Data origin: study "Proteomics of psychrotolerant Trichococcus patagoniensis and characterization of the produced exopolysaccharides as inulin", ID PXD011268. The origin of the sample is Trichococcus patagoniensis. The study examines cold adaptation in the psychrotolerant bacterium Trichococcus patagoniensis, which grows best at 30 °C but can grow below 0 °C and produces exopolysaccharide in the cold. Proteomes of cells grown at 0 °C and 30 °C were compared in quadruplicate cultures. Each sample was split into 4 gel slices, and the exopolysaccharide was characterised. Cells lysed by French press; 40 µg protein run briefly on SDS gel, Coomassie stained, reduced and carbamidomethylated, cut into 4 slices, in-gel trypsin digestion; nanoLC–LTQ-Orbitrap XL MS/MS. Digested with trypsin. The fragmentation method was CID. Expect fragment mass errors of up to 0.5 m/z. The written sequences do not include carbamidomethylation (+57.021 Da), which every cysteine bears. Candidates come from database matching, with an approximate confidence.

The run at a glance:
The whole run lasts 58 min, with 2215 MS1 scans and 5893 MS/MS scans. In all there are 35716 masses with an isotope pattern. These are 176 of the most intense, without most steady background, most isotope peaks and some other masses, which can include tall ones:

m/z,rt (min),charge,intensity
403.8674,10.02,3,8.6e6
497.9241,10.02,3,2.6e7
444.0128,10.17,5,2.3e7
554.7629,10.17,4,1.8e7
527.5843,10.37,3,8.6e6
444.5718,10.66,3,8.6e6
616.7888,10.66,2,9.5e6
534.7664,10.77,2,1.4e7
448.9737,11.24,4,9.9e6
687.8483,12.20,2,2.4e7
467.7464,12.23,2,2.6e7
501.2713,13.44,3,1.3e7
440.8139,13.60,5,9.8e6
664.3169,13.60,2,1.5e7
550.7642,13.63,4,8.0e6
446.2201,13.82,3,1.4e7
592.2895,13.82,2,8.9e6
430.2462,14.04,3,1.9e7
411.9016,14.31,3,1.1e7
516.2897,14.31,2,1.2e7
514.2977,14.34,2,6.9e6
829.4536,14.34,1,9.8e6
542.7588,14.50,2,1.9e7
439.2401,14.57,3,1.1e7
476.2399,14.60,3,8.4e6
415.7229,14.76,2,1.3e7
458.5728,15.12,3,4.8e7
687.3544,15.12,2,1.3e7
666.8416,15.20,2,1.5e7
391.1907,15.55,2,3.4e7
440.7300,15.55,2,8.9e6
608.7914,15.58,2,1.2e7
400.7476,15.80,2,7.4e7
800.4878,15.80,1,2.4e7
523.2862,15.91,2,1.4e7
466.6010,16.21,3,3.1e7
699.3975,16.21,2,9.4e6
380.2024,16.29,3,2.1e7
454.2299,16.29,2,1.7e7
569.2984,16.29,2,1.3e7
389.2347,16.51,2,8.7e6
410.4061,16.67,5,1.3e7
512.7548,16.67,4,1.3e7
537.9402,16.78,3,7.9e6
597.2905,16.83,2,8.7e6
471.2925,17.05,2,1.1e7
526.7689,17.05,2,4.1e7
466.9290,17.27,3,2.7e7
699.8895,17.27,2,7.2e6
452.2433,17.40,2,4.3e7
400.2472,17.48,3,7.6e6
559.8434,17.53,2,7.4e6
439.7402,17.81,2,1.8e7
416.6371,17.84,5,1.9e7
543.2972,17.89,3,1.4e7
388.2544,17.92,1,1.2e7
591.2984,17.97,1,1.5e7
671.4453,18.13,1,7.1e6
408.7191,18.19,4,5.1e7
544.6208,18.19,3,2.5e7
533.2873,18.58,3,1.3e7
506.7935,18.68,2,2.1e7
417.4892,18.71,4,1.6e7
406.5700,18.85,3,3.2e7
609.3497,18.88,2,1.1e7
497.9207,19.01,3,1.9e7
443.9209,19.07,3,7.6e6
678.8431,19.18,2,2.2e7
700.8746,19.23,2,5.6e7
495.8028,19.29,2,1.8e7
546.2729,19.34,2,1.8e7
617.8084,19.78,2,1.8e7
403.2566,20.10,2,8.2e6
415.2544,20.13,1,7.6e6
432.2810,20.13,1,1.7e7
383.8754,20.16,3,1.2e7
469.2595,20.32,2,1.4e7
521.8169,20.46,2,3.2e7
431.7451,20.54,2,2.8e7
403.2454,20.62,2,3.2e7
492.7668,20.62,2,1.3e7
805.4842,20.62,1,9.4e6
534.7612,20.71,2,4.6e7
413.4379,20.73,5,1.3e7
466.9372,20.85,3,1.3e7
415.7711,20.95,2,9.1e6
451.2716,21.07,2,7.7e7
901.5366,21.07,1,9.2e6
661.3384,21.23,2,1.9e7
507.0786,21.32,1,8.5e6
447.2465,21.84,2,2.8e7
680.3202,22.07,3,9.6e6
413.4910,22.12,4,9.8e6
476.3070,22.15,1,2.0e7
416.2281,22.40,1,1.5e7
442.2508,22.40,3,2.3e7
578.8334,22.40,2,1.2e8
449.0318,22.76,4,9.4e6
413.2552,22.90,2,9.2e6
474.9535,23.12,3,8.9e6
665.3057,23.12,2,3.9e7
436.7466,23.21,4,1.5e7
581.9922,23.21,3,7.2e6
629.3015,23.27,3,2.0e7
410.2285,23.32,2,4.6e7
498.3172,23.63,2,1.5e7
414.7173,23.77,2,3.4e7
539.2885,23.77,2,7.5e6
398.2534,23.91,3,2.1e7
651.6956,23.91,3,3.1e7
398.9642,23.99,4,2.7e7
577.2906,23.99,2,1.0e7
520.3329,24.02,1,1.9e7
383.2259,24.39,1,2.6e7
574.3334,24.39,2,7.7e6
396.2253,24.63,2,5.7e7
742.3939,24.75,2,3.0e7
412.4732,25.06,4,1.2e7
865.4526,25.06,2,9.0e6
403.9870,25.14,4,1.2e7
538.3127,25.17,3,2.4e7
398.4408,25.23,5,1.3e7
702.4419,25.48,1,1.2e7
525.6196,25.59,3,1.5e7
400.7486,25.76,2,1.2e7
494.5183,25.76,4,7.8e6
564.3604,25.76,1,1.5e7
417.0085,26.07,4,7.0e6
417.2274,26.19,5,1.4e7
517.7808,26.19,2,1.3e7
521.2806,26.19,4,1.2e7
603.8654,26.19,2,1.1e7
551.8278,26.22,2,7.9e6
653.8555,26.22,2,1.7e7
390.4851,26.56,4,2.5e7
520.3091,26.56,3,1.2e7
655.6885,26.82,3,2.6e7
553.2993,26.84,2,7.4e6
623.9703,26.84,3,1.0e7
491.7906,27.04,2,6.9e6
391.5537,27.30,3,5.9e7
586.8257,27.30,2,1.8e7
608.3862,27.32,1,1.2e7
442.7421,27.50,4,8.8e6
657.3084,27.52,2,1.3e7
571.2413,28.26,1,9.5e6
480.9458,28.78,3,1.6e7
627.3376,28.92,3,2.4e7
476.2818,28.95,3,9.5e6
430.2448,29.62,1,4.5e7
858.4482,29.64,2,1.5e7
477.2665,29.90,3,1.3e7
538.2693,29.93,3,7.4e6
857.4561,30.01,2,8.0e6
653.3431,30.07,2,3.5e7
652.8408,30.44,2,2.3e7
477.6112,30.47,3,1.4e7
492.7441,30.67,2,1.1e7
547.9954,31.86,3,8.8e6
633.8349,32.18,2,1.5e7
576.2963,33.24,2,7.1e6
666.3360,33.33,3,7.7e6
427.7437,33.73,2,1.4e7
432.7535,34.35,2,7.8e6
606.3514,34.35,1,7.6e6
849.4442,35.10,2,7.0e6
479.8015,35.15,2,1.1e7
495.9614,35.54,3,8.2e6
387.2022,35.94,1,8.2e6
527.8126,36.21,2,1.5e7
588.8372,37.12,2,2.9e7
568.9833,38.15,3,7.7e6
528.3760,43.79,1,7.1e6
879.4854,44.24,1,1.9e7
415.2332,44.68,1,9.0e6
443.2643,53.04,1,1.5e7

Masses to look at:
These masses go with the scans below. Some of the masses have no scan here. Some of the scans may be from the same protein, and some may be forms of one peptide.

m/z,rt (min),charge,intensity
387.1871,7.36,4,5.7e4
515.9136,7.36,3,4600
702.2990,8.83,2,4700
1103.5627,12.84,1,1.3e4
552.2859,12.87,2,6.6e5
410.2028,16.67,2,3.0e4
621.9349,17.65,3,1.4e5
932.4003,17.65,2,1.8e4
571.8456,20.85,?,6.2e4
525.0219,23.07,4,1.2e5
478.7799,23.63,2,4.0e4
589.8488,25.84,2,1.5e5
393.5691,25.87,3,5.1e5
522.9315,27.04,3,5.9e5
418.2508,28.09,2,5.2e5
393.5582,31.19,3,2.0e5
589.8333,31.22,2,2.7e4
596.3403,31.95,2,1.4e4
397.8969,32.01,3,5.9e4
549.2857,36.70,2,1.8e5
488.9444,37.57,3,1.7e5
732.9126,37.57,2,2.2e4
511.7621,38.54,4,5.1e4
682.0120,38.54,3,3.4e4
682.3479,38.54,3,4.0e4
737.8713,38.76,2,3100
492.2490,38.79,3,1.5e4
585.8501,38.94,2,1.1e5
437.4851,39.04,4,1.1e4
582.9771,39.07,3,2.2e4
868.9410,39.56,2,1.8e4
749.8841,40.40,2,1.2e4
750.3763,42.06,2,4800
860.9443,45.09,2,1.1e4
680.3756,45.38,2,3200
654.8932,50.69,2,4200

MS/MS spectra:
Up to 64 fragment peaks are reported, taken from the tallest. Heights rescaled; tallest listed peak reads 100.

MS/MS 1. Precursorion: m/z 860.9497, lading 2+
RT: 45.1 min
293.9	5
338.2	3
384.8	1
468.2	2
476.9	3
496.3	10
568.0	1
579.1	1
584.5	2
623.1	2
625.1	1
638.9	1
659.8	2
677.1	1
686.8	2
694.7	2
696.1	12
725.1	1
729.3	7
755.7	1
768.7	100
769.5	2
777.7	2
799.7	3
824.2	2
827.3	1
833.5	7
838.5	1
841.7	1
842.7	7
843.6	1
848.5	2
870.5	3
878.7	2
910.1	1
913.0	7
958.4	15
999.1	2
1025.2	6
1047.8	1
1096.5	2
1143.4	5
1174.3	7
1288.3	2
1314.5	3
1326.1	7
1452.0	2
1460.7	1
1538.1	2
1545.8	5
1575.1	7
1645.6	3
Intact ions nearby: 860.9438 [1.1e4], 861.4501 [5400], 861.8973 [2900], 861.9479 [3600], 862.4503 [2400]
Sequence: AIPITEADDVGTMFLK (secure, 99%)
From: Methionyl-tRNA formyltransferase (fmt, A0A2T5IRG2)
Annotation:
- 468.2: a_5
- 496.3: b_5
- 696.1: y_6 or b_7
- 768.7: y_14^2
- 1314.5: b_13

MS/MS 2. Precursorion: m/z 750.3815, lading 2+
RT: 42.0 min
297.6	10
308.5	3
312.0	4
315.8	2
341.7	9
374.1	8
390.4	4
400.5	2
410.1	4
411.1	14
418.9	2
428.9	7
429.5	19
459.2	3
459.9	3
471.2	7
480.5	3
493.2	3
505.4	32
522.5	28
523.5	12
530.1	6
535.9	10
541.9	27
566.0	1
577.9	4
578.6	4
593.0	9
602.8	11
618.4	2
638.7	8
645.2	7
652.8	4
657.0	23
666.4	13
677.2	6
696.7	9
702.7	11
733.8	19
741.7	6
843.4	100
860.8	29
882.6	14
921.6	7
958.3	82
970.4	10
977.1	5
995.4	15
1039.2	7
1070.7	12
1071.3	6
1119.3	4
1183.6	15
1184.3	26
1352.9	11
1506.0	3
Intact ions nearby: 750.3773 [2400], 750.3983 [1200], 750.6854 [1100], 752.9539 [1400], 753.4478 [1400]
Sequence: EWLLDPQLN(+0.98)GSAR (probable, 95%)
From: Glyoxylase-like metal-dependent hydrolase (Beta-lactamase superfamily II) (C8U37_11750, A0A2T5IF67)
Annotation:
- 374.1: y_7^2
- 411.1: b_3-18
- 428.9: b_3
- 505.4: y_5
- 541.9: b_4
- 593.0: y_11^2
- 618.4: y_6
- 657.0: b_5
- 843.4: y_8
- 958.3: y_9
- 995.4: b_8
- 1071.3: y_10
- 1184.3: y_11

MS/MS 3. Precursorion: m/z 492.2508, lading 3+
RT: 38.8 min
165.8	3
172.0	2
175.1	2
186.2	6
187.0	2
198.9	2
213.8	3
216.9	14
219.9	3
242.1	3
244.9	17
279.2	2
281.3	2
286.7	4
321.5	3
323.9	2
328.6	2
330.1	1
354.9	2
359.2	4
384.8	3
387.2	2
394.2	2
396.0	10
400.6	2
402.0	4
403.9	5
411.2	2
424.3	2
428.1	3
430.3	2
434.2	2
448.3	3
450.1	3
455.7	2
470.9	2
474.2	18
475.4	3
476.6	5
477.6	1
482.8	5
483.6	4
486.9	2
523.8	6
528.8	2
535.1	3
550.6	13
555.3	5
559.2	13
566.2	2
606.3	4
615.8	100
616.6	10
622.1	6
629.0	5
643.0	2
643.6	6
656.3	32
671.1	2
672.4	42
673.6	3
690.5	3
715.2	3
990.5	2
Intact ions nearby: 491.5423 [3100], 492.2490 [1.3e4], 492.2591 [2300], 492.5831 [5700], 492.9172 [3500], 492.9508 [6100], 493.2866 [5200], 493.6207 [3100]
Sequence: MLIQWFPGHM(+15.99)AK (probable, 95%)
From: Ribosome biogenesis GTPase A (C8U37_10814, A0A2T5IKU9)
Annotation:
- 216.9: a_2
- 244.9: b_2
- 550.6: y_9-18^2 or y_9-17^2
- 559.2: y_5
- 615.8: y_10^2
- 656.3: y_6
- 672.4: b_5 or y_11^2

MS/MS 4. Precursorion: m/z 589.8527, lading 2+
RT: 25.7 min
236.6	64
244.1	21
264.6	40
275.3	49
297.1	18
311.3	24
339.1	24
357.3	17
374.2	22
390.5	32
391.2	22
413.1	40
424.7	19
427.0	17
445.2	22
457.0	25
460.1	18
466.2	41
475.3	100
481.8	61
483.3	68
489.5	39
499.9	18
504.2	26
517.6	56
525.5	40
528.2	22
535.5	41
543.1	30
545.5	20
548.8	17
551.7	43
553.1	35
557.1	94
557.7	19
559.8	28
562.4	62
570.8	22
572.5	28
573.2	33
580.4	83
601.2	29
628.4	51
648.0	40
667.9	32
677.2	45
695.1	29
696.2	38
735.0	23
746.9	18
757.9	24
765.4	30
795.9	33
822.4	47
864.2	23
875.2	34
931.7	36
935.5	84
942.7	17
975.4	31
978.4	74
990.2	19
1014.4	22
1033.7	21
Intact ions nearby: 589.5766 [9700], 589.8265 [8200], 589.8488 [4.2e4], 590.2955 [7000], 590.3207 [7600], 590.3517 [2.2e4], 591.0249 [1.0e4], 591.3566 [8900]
Sequence: SINVHASLLPK (secure, 99%)
From: Methionyl-tRNA formyltransferase (fmt, A0A2T5IRG2)
Annotation:
- 244.1: y_2
- 297.1: b_3-18
- 339.1: y_3-18
- 357.3: y_3
- 557.1: y_5
- 628.4: y_6
- 765.4: y_7
- 822.4: b_8
- 935.5: b_9
- 978.4: y_9
- 1014.4: b_10-18

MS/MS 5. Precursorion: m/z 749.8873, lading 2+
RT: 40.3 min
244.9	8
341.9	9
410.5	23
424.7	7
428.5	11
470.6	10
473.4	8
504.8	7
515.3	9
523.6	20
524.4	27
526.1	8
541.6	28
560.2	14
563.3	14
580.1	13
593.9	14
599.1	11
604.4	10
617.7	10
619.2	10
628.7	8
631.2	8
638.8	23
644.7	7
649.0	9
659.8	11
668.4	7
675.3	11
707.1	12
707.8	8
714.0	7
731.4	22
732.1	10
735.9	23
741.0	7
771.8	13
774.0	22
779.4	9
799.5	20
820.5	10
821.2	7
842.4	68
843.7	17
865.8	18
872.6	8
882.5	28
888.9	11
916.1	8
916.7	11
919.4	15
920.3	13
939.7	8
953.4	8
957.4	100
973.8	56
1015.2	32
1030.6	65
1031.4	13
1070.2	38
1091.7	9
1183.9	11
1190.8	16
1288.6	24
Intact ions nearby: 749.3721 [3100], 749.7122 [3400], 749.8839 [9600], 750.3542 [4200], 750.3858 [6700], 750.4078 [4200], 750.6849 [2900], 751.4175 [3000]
Sequence: EWLLDPQLNGSAR (probable, 90%)
From: Glyoxylase-like metal-dependent hydrolase (Beta-lactamase superfamily II) (C8U37_11750, A0A2T5IF67)
Annotation:
- 524.4: b_4-18
- 741.0: prec-18^2
- 842.4: y_8
- 882.5: b_7
- 957.4: y_9
- 1070.2: y_10

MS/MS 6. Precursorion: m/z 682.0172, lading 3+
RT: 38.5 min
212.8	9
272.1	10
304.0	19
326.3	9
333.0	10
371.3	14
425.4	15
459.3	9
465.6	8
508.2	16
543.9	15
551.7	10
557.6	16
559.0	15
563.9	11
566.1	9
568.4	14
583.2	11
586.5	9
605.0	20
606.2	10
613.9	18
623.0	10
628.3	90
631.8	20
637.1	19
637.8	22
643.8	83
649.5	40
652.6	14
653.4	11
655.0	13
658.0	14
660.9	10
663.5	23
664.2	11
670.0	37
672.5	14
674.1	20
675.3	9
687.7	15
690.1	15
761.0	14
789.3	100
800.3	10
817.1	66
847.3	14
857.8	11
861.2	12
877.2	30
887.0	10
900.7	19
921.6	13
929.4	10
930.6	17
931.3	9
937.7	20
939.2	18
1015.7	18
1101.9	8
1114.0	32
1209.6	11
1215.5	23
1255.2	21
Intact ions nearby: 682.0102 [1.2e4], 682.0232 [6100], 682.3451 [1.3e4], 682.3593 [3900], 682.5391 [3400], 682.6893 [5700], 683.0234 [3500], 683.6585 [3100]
Sequence: DFRGDVVPEVLFSGNHQK (probable, 90%)
From: tRNA (guanine-N(1)-)-methyltransferase (trmD, A0A2T5IAF3)
Annotation:
- 465.6: y_8^2
- 508.2: b_9^2
- 557.6: b_10^2
- 566.1: y_5-17
- 583.2: y_5
- 628.3: y_11^2
- 643.8: y_17^3
- 670.0: y_6
- 687.7: b_12^2
- 690.1: b_6
- 789.3: b_7
- 817.1: y_7

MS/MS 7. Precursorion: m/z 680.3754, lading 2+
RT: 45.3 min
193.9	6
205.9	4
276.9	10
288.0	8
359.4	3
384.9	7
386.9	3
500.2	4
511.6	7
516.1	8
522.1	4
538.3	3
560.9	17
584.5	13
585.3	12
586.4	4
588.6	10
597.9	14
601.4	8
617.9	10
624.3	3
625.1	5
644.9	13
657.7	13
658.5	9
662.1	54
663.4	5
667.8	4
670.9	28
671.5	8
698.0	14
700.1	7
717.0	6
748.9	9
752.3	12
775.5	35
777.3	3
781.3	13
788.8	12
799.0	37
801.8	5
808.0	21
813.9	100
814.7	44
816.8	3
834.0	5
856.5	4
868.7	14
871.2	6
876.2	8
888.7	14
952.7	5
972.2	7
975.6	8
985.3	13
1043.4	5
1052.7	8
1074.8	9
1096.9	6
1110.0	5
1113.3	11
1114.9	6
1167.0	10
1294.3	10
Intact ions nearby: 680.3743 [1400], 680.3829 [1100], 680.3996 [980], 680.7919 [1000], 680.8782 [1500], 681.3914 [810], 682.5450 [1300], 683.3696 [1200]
Sequence: DGIVSLITGETVR (probable, 90%)
From: Pyruvate kinase (C8U37_10753, A0A2T5ILI6)
Annotation:
- 384.9: b_4
- 560.9: y_5
- 662.1: y_6
- 671.5: prec-18^2
- 698.0: b_7
- 775.5: y_7
- 781.3: b_8-18
- 799.0: b_8
- 871.2: y_8-17
- 985.3: b_10

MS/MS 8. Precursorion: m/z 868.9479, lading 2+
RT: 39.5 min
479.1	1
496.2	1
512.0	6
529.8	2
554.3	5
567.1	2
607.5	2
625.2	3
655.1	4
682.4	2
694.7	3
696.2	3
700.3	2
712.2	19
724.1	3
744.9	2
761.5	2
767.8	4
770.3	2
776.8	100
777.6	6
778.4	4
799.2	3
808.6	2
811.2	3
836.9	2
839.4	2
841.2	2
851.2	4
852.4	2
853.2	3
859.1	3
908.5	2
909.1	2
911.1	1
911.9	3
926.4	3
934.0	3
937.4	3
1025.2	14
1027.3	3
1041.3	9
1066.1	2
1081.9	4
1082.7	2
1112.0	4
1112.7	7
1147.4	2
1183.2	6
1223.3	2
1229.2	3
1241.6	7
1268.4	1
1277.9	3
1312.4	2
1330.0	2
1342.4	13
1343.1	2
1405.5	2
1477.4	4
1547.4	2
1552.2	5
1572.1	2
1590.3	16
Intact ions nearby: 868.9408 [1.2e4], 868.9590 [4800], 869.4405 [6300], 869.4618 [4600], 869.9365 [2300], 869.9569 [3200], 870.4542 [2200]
Sequence: AIPITEADDVGTM(+15.99)FLK (secure, 99%)
From: Methionyl-tRNA formyltransferase (fmt, A0A2T5IRG2)
Annotation:
- 625.2: b_6
- 655.1: y_5
- 696.2: b_7
- 712.2: y_6
- 776.8: y_14^2
- 1025.2: b_10
- 1041.3: y_9
- 1223.3: y_11-18
- 1342.4: y_12
- 1477.4: b_14
- 1590.3: b_15

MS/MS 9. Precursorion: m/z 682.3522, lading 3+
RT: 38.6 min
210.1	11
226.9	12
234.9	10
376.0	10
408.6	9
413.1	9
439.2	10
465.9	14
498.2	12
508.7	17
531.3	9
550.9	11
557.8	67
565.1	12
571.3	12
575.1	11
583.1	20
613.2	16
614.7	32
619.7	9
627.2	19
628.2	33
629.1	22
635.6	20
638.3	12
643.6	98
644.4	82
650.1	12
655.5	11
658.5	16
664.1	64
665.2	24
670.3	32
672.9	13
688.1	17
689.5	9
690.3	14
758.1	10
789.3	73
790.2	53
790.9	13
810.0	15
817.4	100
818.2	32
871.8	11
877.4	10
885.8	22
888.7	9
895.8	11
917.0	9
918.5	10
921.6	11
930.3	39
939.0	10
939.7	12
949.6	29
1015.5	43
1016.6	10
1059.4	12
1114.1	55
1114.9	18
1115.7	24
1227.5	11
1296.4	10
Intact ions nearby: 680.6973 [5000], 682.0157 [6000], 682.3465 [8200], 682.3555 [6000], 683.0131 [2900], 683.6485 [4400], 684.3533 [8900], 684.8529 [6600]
Sequence: DFRGDVVPEVLFSGNHQK selected as M+1 (secure, 99%)
From: tRNA (guanine-N(1)-)-methyltransferase (trmD, A0A2T5IAF3)
Annotation:
- 210.1: b_3^2
- 234.9: a_2
- 465.9: y_8^2
- 508.7: b_9^2
- 557.8: b_10^2
- 583.1: y_5
- 614.7: b_11^2
- 628.2: y_11^2
- 643.6: y_17^3
- 670.3: y_6
- 688.1: b_12^2
- 690.3: b_6
- 789.3: b_7
- 817.4: y_7
- 818.2: y_7 13C
- 885.8: b_16^2
- 930.3: y_8
- 949.6: b_17^2
- 1015.5: b_9
- 1016.6: b_9 13C
- 1227.5: b_11

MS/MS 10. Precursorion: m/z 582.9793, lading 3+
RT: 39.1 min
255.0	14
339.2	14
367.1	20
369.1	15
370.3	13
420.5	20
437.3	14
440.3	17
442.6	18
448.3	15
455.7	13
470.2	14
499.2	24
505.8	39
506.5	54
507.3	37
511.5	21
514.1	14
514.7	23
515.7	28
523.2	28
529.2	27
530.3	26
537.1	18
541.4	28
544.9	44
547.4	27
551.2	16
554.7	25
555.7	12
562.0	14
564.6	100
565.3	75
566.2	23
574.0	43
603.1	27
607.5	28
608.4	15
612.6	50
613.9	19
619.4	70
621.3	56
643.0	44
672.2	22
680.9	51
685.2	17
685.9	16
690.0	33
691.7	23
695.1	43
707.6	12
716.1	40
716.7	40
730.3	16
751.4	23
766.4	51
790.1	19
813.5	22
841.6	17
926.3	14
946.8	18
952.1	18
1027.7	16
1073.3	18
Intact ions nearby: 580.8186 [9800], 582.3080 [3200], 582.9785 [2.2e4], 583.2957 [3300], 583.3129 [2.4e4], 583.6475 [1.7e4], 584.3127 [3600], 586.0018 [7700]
Sequence: DTVFHKDDVALFALR (probable, 95%)
From: Ribosome biogenesis GTPase A (C8U37_10814, A0A2T5IKU9)
Annotation:
- 505.8: y_4
- 529.2: b_9^2
- 544.9: y_14^3
- 564.6: b_10^2
- 574.0: y_10^2
- 619.4: y_5
- 621.3: b_11^2
- 643.0: y_11^2
- 672.2: y_6-18
- 685.9: b_12-18^2
- 690.0: y_6
- 695.1: b_12^2
- 716.7: y_12^2
- 730.3: b_13^2

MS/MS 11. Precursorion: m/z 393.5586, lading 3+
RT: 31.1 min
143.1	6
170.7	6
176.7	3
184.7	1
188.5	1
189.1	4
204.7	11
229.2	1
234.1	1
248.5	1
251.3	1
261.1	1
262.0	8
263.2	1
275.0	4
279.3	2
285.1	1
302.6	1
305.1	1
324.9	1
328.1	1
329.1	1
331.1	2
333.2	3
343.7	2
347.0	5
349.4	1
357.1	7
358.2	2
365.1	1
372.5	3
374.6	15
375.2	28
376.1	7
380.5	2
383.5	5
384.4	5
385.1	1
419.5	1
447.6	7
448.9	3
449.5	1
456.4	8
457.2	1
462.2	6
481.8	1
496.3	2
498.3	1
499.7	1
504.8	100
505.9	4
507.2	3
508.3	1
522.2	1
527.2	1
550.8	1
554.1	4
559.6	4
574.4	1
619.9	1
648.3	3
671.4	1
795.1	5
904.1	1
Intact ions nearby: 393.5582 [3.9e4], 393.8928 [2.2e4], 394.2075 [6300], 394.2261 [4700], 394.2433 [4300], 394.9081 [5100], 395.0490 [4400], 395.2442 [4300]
Sequence: AVNVFPFEKK (secure, 99%)
From: SEC-C motif-containing protein (C8U37_10282, A0A2T5IQ90)
Annotation:
- 275.0: y_2
- 447.6: y_7^2
- 504.8: y_8^2
- 554.1: y_9^2
- 648.3: y_5
- 795.1: y_6

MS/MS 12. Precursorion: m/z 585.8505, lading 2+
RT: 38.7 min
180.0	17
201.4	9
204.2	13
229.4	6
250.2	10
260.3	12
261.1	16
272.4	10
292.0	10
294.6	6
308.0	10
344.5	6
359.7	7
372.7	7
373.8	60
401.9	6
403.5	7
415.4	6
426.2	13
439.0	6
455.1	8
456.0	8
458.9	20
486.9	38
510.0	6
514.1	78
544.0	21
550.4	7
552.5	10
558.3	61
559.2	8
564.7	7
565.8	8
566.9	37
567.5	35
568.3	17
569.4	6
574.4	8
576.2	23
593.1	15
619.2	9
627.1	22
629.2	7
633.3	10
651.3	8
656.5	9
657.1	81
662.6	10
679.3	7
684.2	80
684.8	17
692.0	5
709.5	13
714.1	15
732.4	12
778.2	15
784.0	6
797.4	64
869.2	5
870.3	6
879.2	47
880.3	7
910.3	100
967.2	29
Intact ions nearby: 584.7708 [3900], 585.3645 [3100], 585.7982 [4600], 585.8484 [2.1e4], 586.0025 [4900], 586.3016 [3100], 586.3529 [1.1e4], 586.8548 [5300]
Sequence: LM(+15.99)ILGIPNVGK (secure, 99%)
From: Ribosome biogenesis GTPase A (C8U37_10814, A0A2T5IKU9)
Annotation:
- 261.1: b_2
- 373.8: b_3
- 458.9: a_4
- 486.9: b_4
- 514.1: y_5
- 544.0: b_5
- 627.1: y_6
- 629.2: a_6
- 657.1: b_6
- 684.2: y_7
- 797.4: y_8
- 910.3: y_9
- 967.2: b_9

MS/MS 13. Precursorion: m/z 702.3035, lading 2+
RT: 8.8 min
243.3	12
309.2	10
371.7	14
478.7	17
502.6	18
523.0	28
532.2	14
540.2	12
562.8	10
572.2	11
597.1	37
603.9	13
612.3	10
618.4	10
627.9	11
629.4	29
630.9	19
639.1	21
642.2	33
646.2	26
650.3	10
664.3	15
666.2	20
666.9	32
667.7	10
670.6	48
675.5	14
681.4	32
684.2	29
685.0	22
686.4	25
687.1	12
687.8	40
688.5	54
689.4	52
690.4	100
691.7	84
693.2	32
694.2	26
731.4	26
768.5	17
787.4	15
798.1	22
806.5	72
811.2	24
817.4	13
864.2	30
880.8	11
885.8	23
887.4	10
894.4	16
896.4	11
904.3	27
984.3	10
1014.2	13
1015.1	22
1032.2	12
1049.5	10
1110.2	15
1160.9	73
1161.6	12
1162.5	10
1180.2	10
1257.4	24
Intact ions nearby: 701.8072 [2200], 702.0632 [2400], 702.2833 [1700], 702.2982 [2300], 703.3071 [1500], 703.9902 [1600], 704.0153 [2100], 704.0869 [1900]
Sequence: NQEQAM(+15.99)YQTM(+15.99)K (secure, 99%)
From: RpiR family transcriptional regulator (C8U37_11022, A0A2T5IJV9)
Annotation:
- 243.3: b_2
- 523.0: y_4
- 686.4: y_5
- 693.2: prec-18^2
- 864.2: b_7-17
- 904.3: y_7
- 1032.2: y_8
- 1161.6: y_9
- 1162.5: y_9 13C
- 1257.4: b_10

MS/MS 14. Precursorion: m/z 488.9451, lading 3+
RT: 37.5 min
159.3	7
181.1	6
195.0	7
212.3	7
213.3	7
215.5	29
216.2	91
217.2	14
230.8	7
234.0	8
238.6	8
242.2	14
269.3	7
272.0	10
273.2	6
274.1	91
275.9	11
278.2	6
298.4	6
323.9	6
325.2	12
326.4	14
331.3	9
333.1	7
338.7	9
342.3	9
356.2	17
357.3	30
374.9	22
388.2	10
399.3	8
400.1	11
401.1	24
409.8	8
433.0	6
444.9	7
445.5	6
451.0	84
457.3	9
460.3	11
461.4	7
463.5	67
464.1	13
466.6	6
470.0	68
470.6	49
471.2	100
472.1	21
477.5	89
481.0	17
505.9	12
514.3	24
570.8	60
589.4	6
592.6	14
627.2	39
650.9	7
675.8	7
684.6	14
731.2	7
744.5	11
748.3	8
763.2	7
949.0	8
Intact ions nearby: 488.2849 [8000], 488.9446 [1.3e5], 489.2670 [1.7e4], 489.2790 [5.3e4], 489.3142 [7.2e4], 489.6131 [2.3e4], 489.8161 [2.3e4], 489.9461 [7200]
Sequence: NPLIDDIIGNKPR (probable, 90%)
From: Ribosome biogenesis GTPase A (C8U37_10814, A0A2T5IKU9)
Annotation:
- 195.0: b_2-17
- 272.0: y_2
- 325.2: b_3
- 399.3: y_7^2
- 400.1: y_3
- 451.0: y_12^3
- 514.3: y_4 or y_9^2
- 570.8: y_10^2
- 627.2: y_11^2
- 675.8: y_12^2

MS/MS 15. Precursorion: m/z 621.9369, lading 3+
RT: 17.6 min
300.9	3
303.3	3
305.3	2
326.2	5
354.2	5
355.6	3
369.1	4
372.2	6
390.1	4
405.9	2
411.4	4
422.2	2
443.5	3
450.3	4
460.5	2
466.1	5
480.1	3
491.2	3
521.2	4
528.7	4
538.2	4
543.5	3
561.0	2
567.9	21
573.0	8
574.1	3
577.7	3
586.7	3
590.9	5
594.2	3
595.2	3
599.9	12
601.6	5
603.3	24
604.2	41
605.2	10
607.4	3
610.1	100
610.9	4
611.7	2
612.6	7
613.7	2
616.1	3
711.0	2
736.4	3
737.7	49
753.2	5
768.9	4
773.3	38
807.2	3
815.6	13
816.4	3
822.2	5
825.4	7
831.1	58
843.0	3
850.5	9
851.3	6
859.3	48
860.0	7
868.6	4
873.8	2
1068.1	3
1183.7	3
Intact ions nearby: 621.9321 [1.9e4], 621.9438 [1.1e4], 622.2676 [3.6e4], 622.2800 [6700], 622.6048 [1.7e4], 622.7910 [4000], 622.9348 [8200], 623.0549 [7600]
Sequence: GSACEIHEGTRFEADGQ (secure, 98%)
From: Methionyl-tRNA formyltransferase (fmt, A0A2T5IRG2)
Annotation:
- 372.2: y_4-18
- 390.1: y_4
- 567.9: y_15-18^3 or b_16-17^3
- 599.9: b_11^2
- 603.3: y_16^3
- 737.7: b_13^2
- 773.3: b_14^2
- 831.1: b_15^2
- 850.5: b_16-18^2
- 859.3: b_16^2

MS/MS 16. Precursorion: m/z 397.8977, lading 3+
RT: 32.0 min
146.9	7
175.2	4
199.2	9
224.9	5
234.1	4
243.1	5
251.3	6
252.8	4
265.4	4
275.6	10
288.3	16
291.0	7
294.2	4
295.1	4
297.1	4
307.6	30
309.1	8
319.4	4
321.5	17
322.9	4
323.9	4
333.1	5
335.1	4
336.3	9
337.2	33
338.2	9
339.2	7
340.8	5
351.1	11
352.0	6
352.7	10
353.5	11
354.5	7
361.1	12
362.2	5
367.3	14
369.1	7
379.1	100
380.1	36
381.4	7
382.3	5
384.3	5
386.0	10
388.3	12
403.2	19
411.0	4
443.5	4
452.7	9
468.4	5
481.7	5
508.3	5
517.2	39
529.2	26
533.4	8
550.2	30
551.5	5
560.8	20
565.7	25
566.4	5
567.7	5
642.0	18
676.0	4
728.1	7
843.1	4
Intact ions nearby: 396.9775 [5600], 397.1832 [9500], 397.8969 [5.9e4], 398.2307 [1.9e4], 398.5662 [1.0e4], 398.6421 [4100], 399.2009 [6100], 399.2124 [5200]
Sequence: ASEKIIFDIR (secure, 99%)
From: Ribosome biogenesis GTPase A (C8U37_10814, A0A2T5IKU9)
Annotation:
- 175.2: y_1
- 275.6: y_4^2
- 288.3: y_2
- 321.5: b_6^2
- 403.2: y_3
- 452.7: b_8^2 or y_7^2
- 517.2: y_8^2
- 529.2: b_5
- 550.2: y_4
- 560.8: y_9^2

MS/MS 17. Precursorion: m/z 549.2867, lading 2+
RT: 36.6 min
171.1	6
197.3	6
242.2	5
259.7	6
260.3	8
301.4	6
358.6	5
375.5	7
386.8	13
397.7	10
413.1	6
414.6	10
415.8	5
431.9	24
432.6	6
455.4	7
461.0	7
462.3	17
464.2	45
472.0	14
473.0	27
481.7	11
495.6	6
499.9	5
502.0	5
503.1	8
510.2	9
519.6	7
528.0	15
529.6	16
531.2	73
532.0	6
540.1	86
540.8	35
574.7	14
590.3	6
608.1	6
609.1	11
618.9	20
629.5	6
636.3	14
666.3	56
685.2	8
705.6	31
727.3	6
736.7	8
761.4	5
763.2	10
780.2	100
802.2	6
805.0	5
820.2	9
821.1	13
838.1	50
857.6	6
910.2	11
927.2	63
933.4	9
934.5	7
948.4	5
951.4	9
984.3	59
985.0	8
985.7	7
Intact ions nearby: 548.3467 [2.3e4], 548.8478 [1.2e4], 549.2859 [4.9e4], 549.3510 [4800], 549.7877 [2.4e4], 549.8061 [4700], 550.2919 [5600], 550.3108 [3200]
Sequence: LGFNGFSDLK (secure, 99%)
From: RpiR family transcriptional regulator (C8U37_11022, A0A2T5IJV9)
Annotation:
- 171.1: b_2
- 431.9: b_4
- 462.3: y_4
- 464.2: y_8^2
- 472.0: b_5-17
- 540.1: prec-18^2
- 608.1: a_6
- 609.1: y_5
- 636.3: b_6
- 666.3: y_6
- 763.2: y_7-17
- 780.2: y_7
- 820.2: b_8-18
- 821.1: b_8-17
- 838.1: b_8
- 910.2: y_8-17
- 927.2: y_8
- 951.4: b_9
- 984.3: y_9

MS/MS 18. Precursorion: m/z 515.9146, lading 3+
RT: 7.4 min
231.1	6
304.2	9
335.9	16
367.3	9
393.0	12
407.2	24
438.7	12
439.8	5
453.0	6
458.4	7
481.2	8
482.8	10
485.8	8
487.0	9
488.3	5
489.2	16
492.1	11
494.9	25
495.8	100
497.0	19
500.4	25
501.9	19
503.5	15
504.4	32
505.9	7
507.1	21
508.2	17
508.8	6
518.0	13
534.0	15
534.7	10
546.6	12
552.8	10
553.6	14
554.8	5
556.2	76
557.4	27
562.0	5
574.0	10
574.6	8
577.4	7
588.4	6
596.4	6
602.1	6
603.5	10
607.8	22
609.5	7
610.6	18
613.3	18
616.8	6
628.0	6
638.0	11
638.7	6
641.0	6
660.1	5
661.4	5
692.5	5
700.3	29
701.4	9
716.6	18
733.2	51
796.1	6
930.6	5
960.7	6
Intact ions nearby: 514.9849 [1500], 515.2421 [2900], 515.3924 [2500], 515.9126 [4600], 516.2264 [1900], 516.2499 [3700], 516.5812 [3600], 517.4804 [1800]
Sequence: IGRNDPCPCGSGKK (secure, 99%)
From: SEC-C motif-containing protein (C8U37_10282, A0A2T5IQ90)
Annotation:
- 367.3: y_7^2
- 407.2: b_7^2
- 458.4: y_5-18
- 495.8: y_9^2
- 553.6: y_10^2
- 556.2: b_5
- 607.8: b_11^2
- 610.6: y_11^2
- 700.3: b_13^2
- 733.2: y_7

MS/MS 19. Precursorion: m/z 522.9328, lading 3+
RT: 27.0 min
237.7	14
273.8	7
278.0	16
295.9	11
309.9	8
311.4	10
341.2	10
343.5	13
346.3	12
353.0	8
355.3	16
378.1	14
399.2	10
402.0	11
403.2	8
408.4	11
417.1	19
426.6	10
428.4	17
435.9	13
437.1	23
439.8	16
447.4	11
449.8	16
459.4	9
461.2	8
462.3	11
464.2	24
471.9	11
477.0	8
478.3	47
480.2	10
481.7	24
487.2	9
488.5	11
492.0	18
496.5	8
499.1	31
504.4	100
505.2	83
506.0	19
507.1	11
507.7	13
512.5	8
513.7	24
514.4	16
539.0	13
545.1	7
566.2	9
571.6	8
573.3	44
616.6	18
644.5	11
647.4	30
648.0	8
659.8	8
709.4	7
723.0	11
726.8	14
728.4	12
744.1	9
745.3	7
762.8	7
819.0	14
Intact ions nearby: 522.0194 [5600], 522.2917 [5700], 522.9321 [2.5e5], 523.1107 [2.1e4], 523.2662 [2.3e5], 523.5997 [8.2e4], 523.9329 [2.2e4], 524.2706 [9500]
Sequence: unassigned

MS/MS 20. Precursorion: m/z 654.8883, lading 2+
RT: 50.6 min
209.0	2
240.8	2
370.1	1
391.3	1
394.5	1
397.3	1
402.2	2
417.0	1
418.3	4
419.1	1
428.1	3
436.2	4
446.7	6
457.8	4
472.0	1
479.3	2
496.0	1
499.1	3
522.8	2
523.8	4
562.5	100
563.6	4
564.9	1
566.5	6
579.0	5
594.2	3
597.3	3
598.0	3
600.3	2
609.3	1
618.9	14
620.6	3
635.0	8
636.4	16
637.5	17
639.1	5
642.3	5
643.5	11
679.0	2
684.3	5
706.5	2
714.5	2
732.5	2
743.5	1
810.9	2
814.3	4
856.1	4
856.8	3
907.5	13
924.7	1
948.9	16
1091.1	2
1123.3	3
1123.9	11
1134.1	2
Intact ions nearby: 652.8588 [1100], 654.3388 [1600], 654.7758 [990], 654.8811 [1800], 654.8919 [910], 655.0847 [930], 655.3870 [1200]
Sequence: NAPGILDLLQVR (probable, 90%)
From: Beta-phosphoglucomutase (C8U37_10466, A0A2T5INP5)
Annotation:
- 436.2: b_5-17
- 562.5: y_10^2
- 566.5: b_6
- 598.0: y_11^2
- 907.5: b_9
- 1123.9: y_10

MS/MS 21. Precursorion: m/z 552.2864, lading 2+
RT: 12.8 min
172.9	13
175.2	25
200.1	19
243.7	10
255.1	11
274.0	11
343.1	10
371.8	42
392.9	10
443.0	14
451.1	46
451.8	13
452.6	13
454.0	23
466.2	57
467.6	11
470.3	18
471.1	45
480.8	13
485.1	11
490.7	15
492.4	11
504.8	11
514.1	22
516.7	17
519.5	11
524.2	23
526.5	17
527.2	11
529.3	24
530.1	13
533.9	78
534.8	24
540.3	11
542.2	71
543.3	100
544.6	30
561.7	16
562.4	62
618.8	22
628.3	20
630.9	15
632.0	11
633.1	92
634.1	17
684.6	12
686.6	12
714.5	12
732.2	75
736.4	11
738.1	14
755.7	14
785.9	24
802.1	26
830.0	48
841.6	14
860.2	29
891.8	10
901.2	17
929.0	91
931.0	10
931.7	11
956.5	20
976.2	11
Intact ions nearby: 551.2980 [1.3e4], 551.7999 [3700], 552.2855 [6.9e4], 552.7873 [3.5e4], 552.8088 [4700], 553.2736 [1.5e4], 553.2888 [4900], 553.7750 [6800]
Sequence: TAAQVACQVR (secure, 99%)
From: Methionyl-tRNA formyltransferase (fmt, A0A2T5IRG2)
Annotation:
- 172.9: b_2
- 274.0: y_2
- 371.8: b_4
- 466.2: y_8^2
- 471.1: b_5
- 542.2: b_6
- 543.3: prec-18^2
- 562.4: y_4
- 633.1: y_5
- 634.1: y_5 13C
- 732.2: y_6
- 830.0: b_8
- 860.2: y_7

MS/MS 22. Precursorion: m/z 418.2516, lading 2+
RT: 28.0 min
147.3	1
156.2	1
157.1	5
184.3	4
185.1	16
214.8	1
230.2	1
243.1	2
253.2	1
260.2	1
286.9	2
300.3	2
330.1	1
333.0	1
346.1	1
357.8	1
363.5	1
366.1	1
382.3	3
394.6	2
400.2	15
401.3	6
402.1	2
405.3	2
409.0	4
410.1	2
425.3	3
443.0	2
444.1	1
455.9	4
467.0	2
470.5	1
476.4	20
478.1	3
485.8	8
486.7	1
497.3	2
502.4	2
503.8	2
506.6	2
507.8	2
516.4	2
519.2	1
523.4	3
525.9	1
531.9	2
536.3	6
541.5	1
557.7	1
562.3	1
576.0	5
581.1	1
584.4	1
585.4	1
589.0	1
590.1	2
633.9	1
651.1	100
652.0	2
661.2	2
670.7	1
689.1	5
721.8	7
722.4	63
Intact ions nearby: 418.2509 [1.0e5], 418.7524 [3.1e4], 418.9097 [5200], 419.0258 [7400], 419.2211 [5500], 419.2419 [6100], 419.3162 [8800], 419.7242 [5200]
Sequence: IADYLLK (probable, 95%)
From: RpiR family transcriptional regulator (C8U37_11022, A0A2T5IJV9)
Annotation:
- 157.1: a_2
- 185.1: b_2
- 536.3: y_4
- 576.0: b_5
- 651.1: y_5
- 652.0: y_5 13C
- 689.1: b_6
- 722.4: y_6

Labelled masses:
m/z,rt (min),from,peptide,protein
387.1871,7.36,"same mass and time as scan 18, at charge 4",IGRNDPCPCGSGKK,SEC-C motif-containing protein (A0A2T5IQ90)
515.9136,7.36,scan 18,IGRNDPCPCGSGKK,SEC-C motif-containing protein (A0A2T5IQ90)
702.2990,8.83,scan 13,NQEQAM(+15.99)YQTM(+15.99)K,RpiR family transcriptional regulator (A0A2T5IJV9)
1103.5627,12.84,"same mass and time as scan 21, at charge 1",TAAQVACQVR,fmt
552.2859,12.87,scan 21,TAAQVACQVR,fmt
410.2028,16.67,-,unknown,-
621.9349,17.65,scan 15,GSACEIHEGTRFEADGQ,fmt
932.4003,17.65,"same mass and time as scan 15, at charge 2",GSACEIHEGTRFEADGQ,fmt
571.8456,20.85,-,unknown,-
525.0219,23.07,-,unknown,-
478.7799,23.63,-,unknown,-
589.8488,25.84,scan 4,SINVHASLLPK,fmt
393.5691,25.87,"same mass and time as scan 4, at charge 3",SINVHASLLPK,fmt
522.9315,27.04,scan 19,unknown,-
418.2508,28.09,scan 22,IADYLLK,RpiR family transcriptional regulator (A0A2T5IJV9)
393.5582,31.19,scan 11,AVNVFPFEKK,SEC-C motif-containing protein (A0A2T5IQ90)
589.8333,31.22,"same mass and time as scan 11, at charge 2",AVNVFPFEKK,SEC-C motif-containing protein (A0A2T5IQ90)
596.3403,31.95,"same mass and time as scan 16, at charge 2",ASEKIIFDIR,Ribosome biogenesis GTPase A (A0A2T5IKU9)
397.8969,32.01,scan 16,ASEKIIFDIR,Ribosome biogenesis GTPase A (A0A2T5IKU9)
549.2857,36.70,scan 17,LGFNGFSDLK,RpiR family transcriptional regulator (A0A2T5IJV9)
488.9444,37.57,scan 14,NPLIDDIIGNKPR,Ribosome biogenesis GTPase A (A0A2T5IKU9)
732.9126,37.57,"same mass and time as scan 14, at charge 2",NPLIDDIIGNKPR,Ribosome biogenesis GTPase A (A0A2T5IKU9)
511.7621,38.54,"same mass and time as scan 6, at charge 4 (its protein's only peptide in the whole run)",DFRGDVVPEVLFSGNHQK,trmD (rests on one peptide)
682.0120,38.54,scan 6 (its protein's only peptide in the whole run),DFRGDVVPEVLFSGNHQK,trmD (rests on one peptide)
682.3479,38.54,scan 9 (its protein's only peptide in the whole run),DFRGDVVPEVLFSGNHQK selected as M+1,trmD (rests on one peptide)
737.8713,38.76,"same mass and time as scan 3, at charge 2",MLIQWFPGHM(+15.99)AK,Ribosome biogenesis GTPase A (A0A2T5IKU9)
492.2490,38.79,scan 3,MLIQWFPGHM(+15.99)AK,Ribosome biogenesis GTPase A (A0A2T5IKU9)
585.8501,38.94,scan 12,LM(+15.99)ILGIPNVGK,Ribosome biogenesis GTPase A (A0A2T5IKU9)
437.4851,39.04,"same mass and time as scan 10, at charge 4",DTVFHKDDVALFALR,Ribosome biogenesis GTPase A (A0A2T5IKU9)
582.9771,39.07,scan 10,DTVFHKDDVALFALR,Ribosome biogenesis GTPase A (A0A2T5IKU9)
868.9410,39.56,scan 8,AIPITEADDVGTM(+15.99)FLK,fmt
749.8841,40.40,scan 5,EWLLDPQLNGSAR,Glyoxylase-like metal-dependent hydrolase (Beta-lactamase superfamily II) (A0A2T5IF67)
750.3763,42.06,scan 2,EWLLDPQLN(+0.98)GSAR,Glyoxylase-like metal-dependent hydrolase (Beta-lactamase superfamily II) (A0A2T5IF67)
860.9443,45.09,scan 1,AIPITEADDVGTMFLK,fmt
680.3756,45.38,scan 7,DGIVSLITGETVR,Pyruvate kinase (A0A2T5ILI6)
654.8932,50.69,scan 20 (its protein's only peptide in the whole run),NAPGILDLLQVR,Beta-phosphoglucomutase (A0A2T5INP5) (rests on one peptide)

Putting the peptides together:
- Scans 1, 4, 8, 15 and 21: 4 peptides of Methionyl-tRNA formyltransferase (fmt, A0A2T5IRG2). These scans cover residues 104-114, 153-168, 217-226 and 301-317 of its 317 residues.
- Scans 3, 10, 12, 14 and 16: 5 peptides of Ribosome biogenesis GTPase A (C8U37_10814, A0A2T5IKU9). These scans cover residues 1-12, 41-53, 125-135, 199-213 and 258-267 of its 292 residues.
- Scans 11 and 18: 2 peptides of SEC-C motif-containing protein (C8U37_10282, A0A2T5IQ90). These scans cover residues 213-222 and 225-238 of its 249 residues.
- Scans 13, 17 and 22: 3 peptides of RpiR family transcriptional regulator (C8U37_11022, A0A2T5IJV9). These scans cover residues 21-38 and 58-67 of its 272 residues.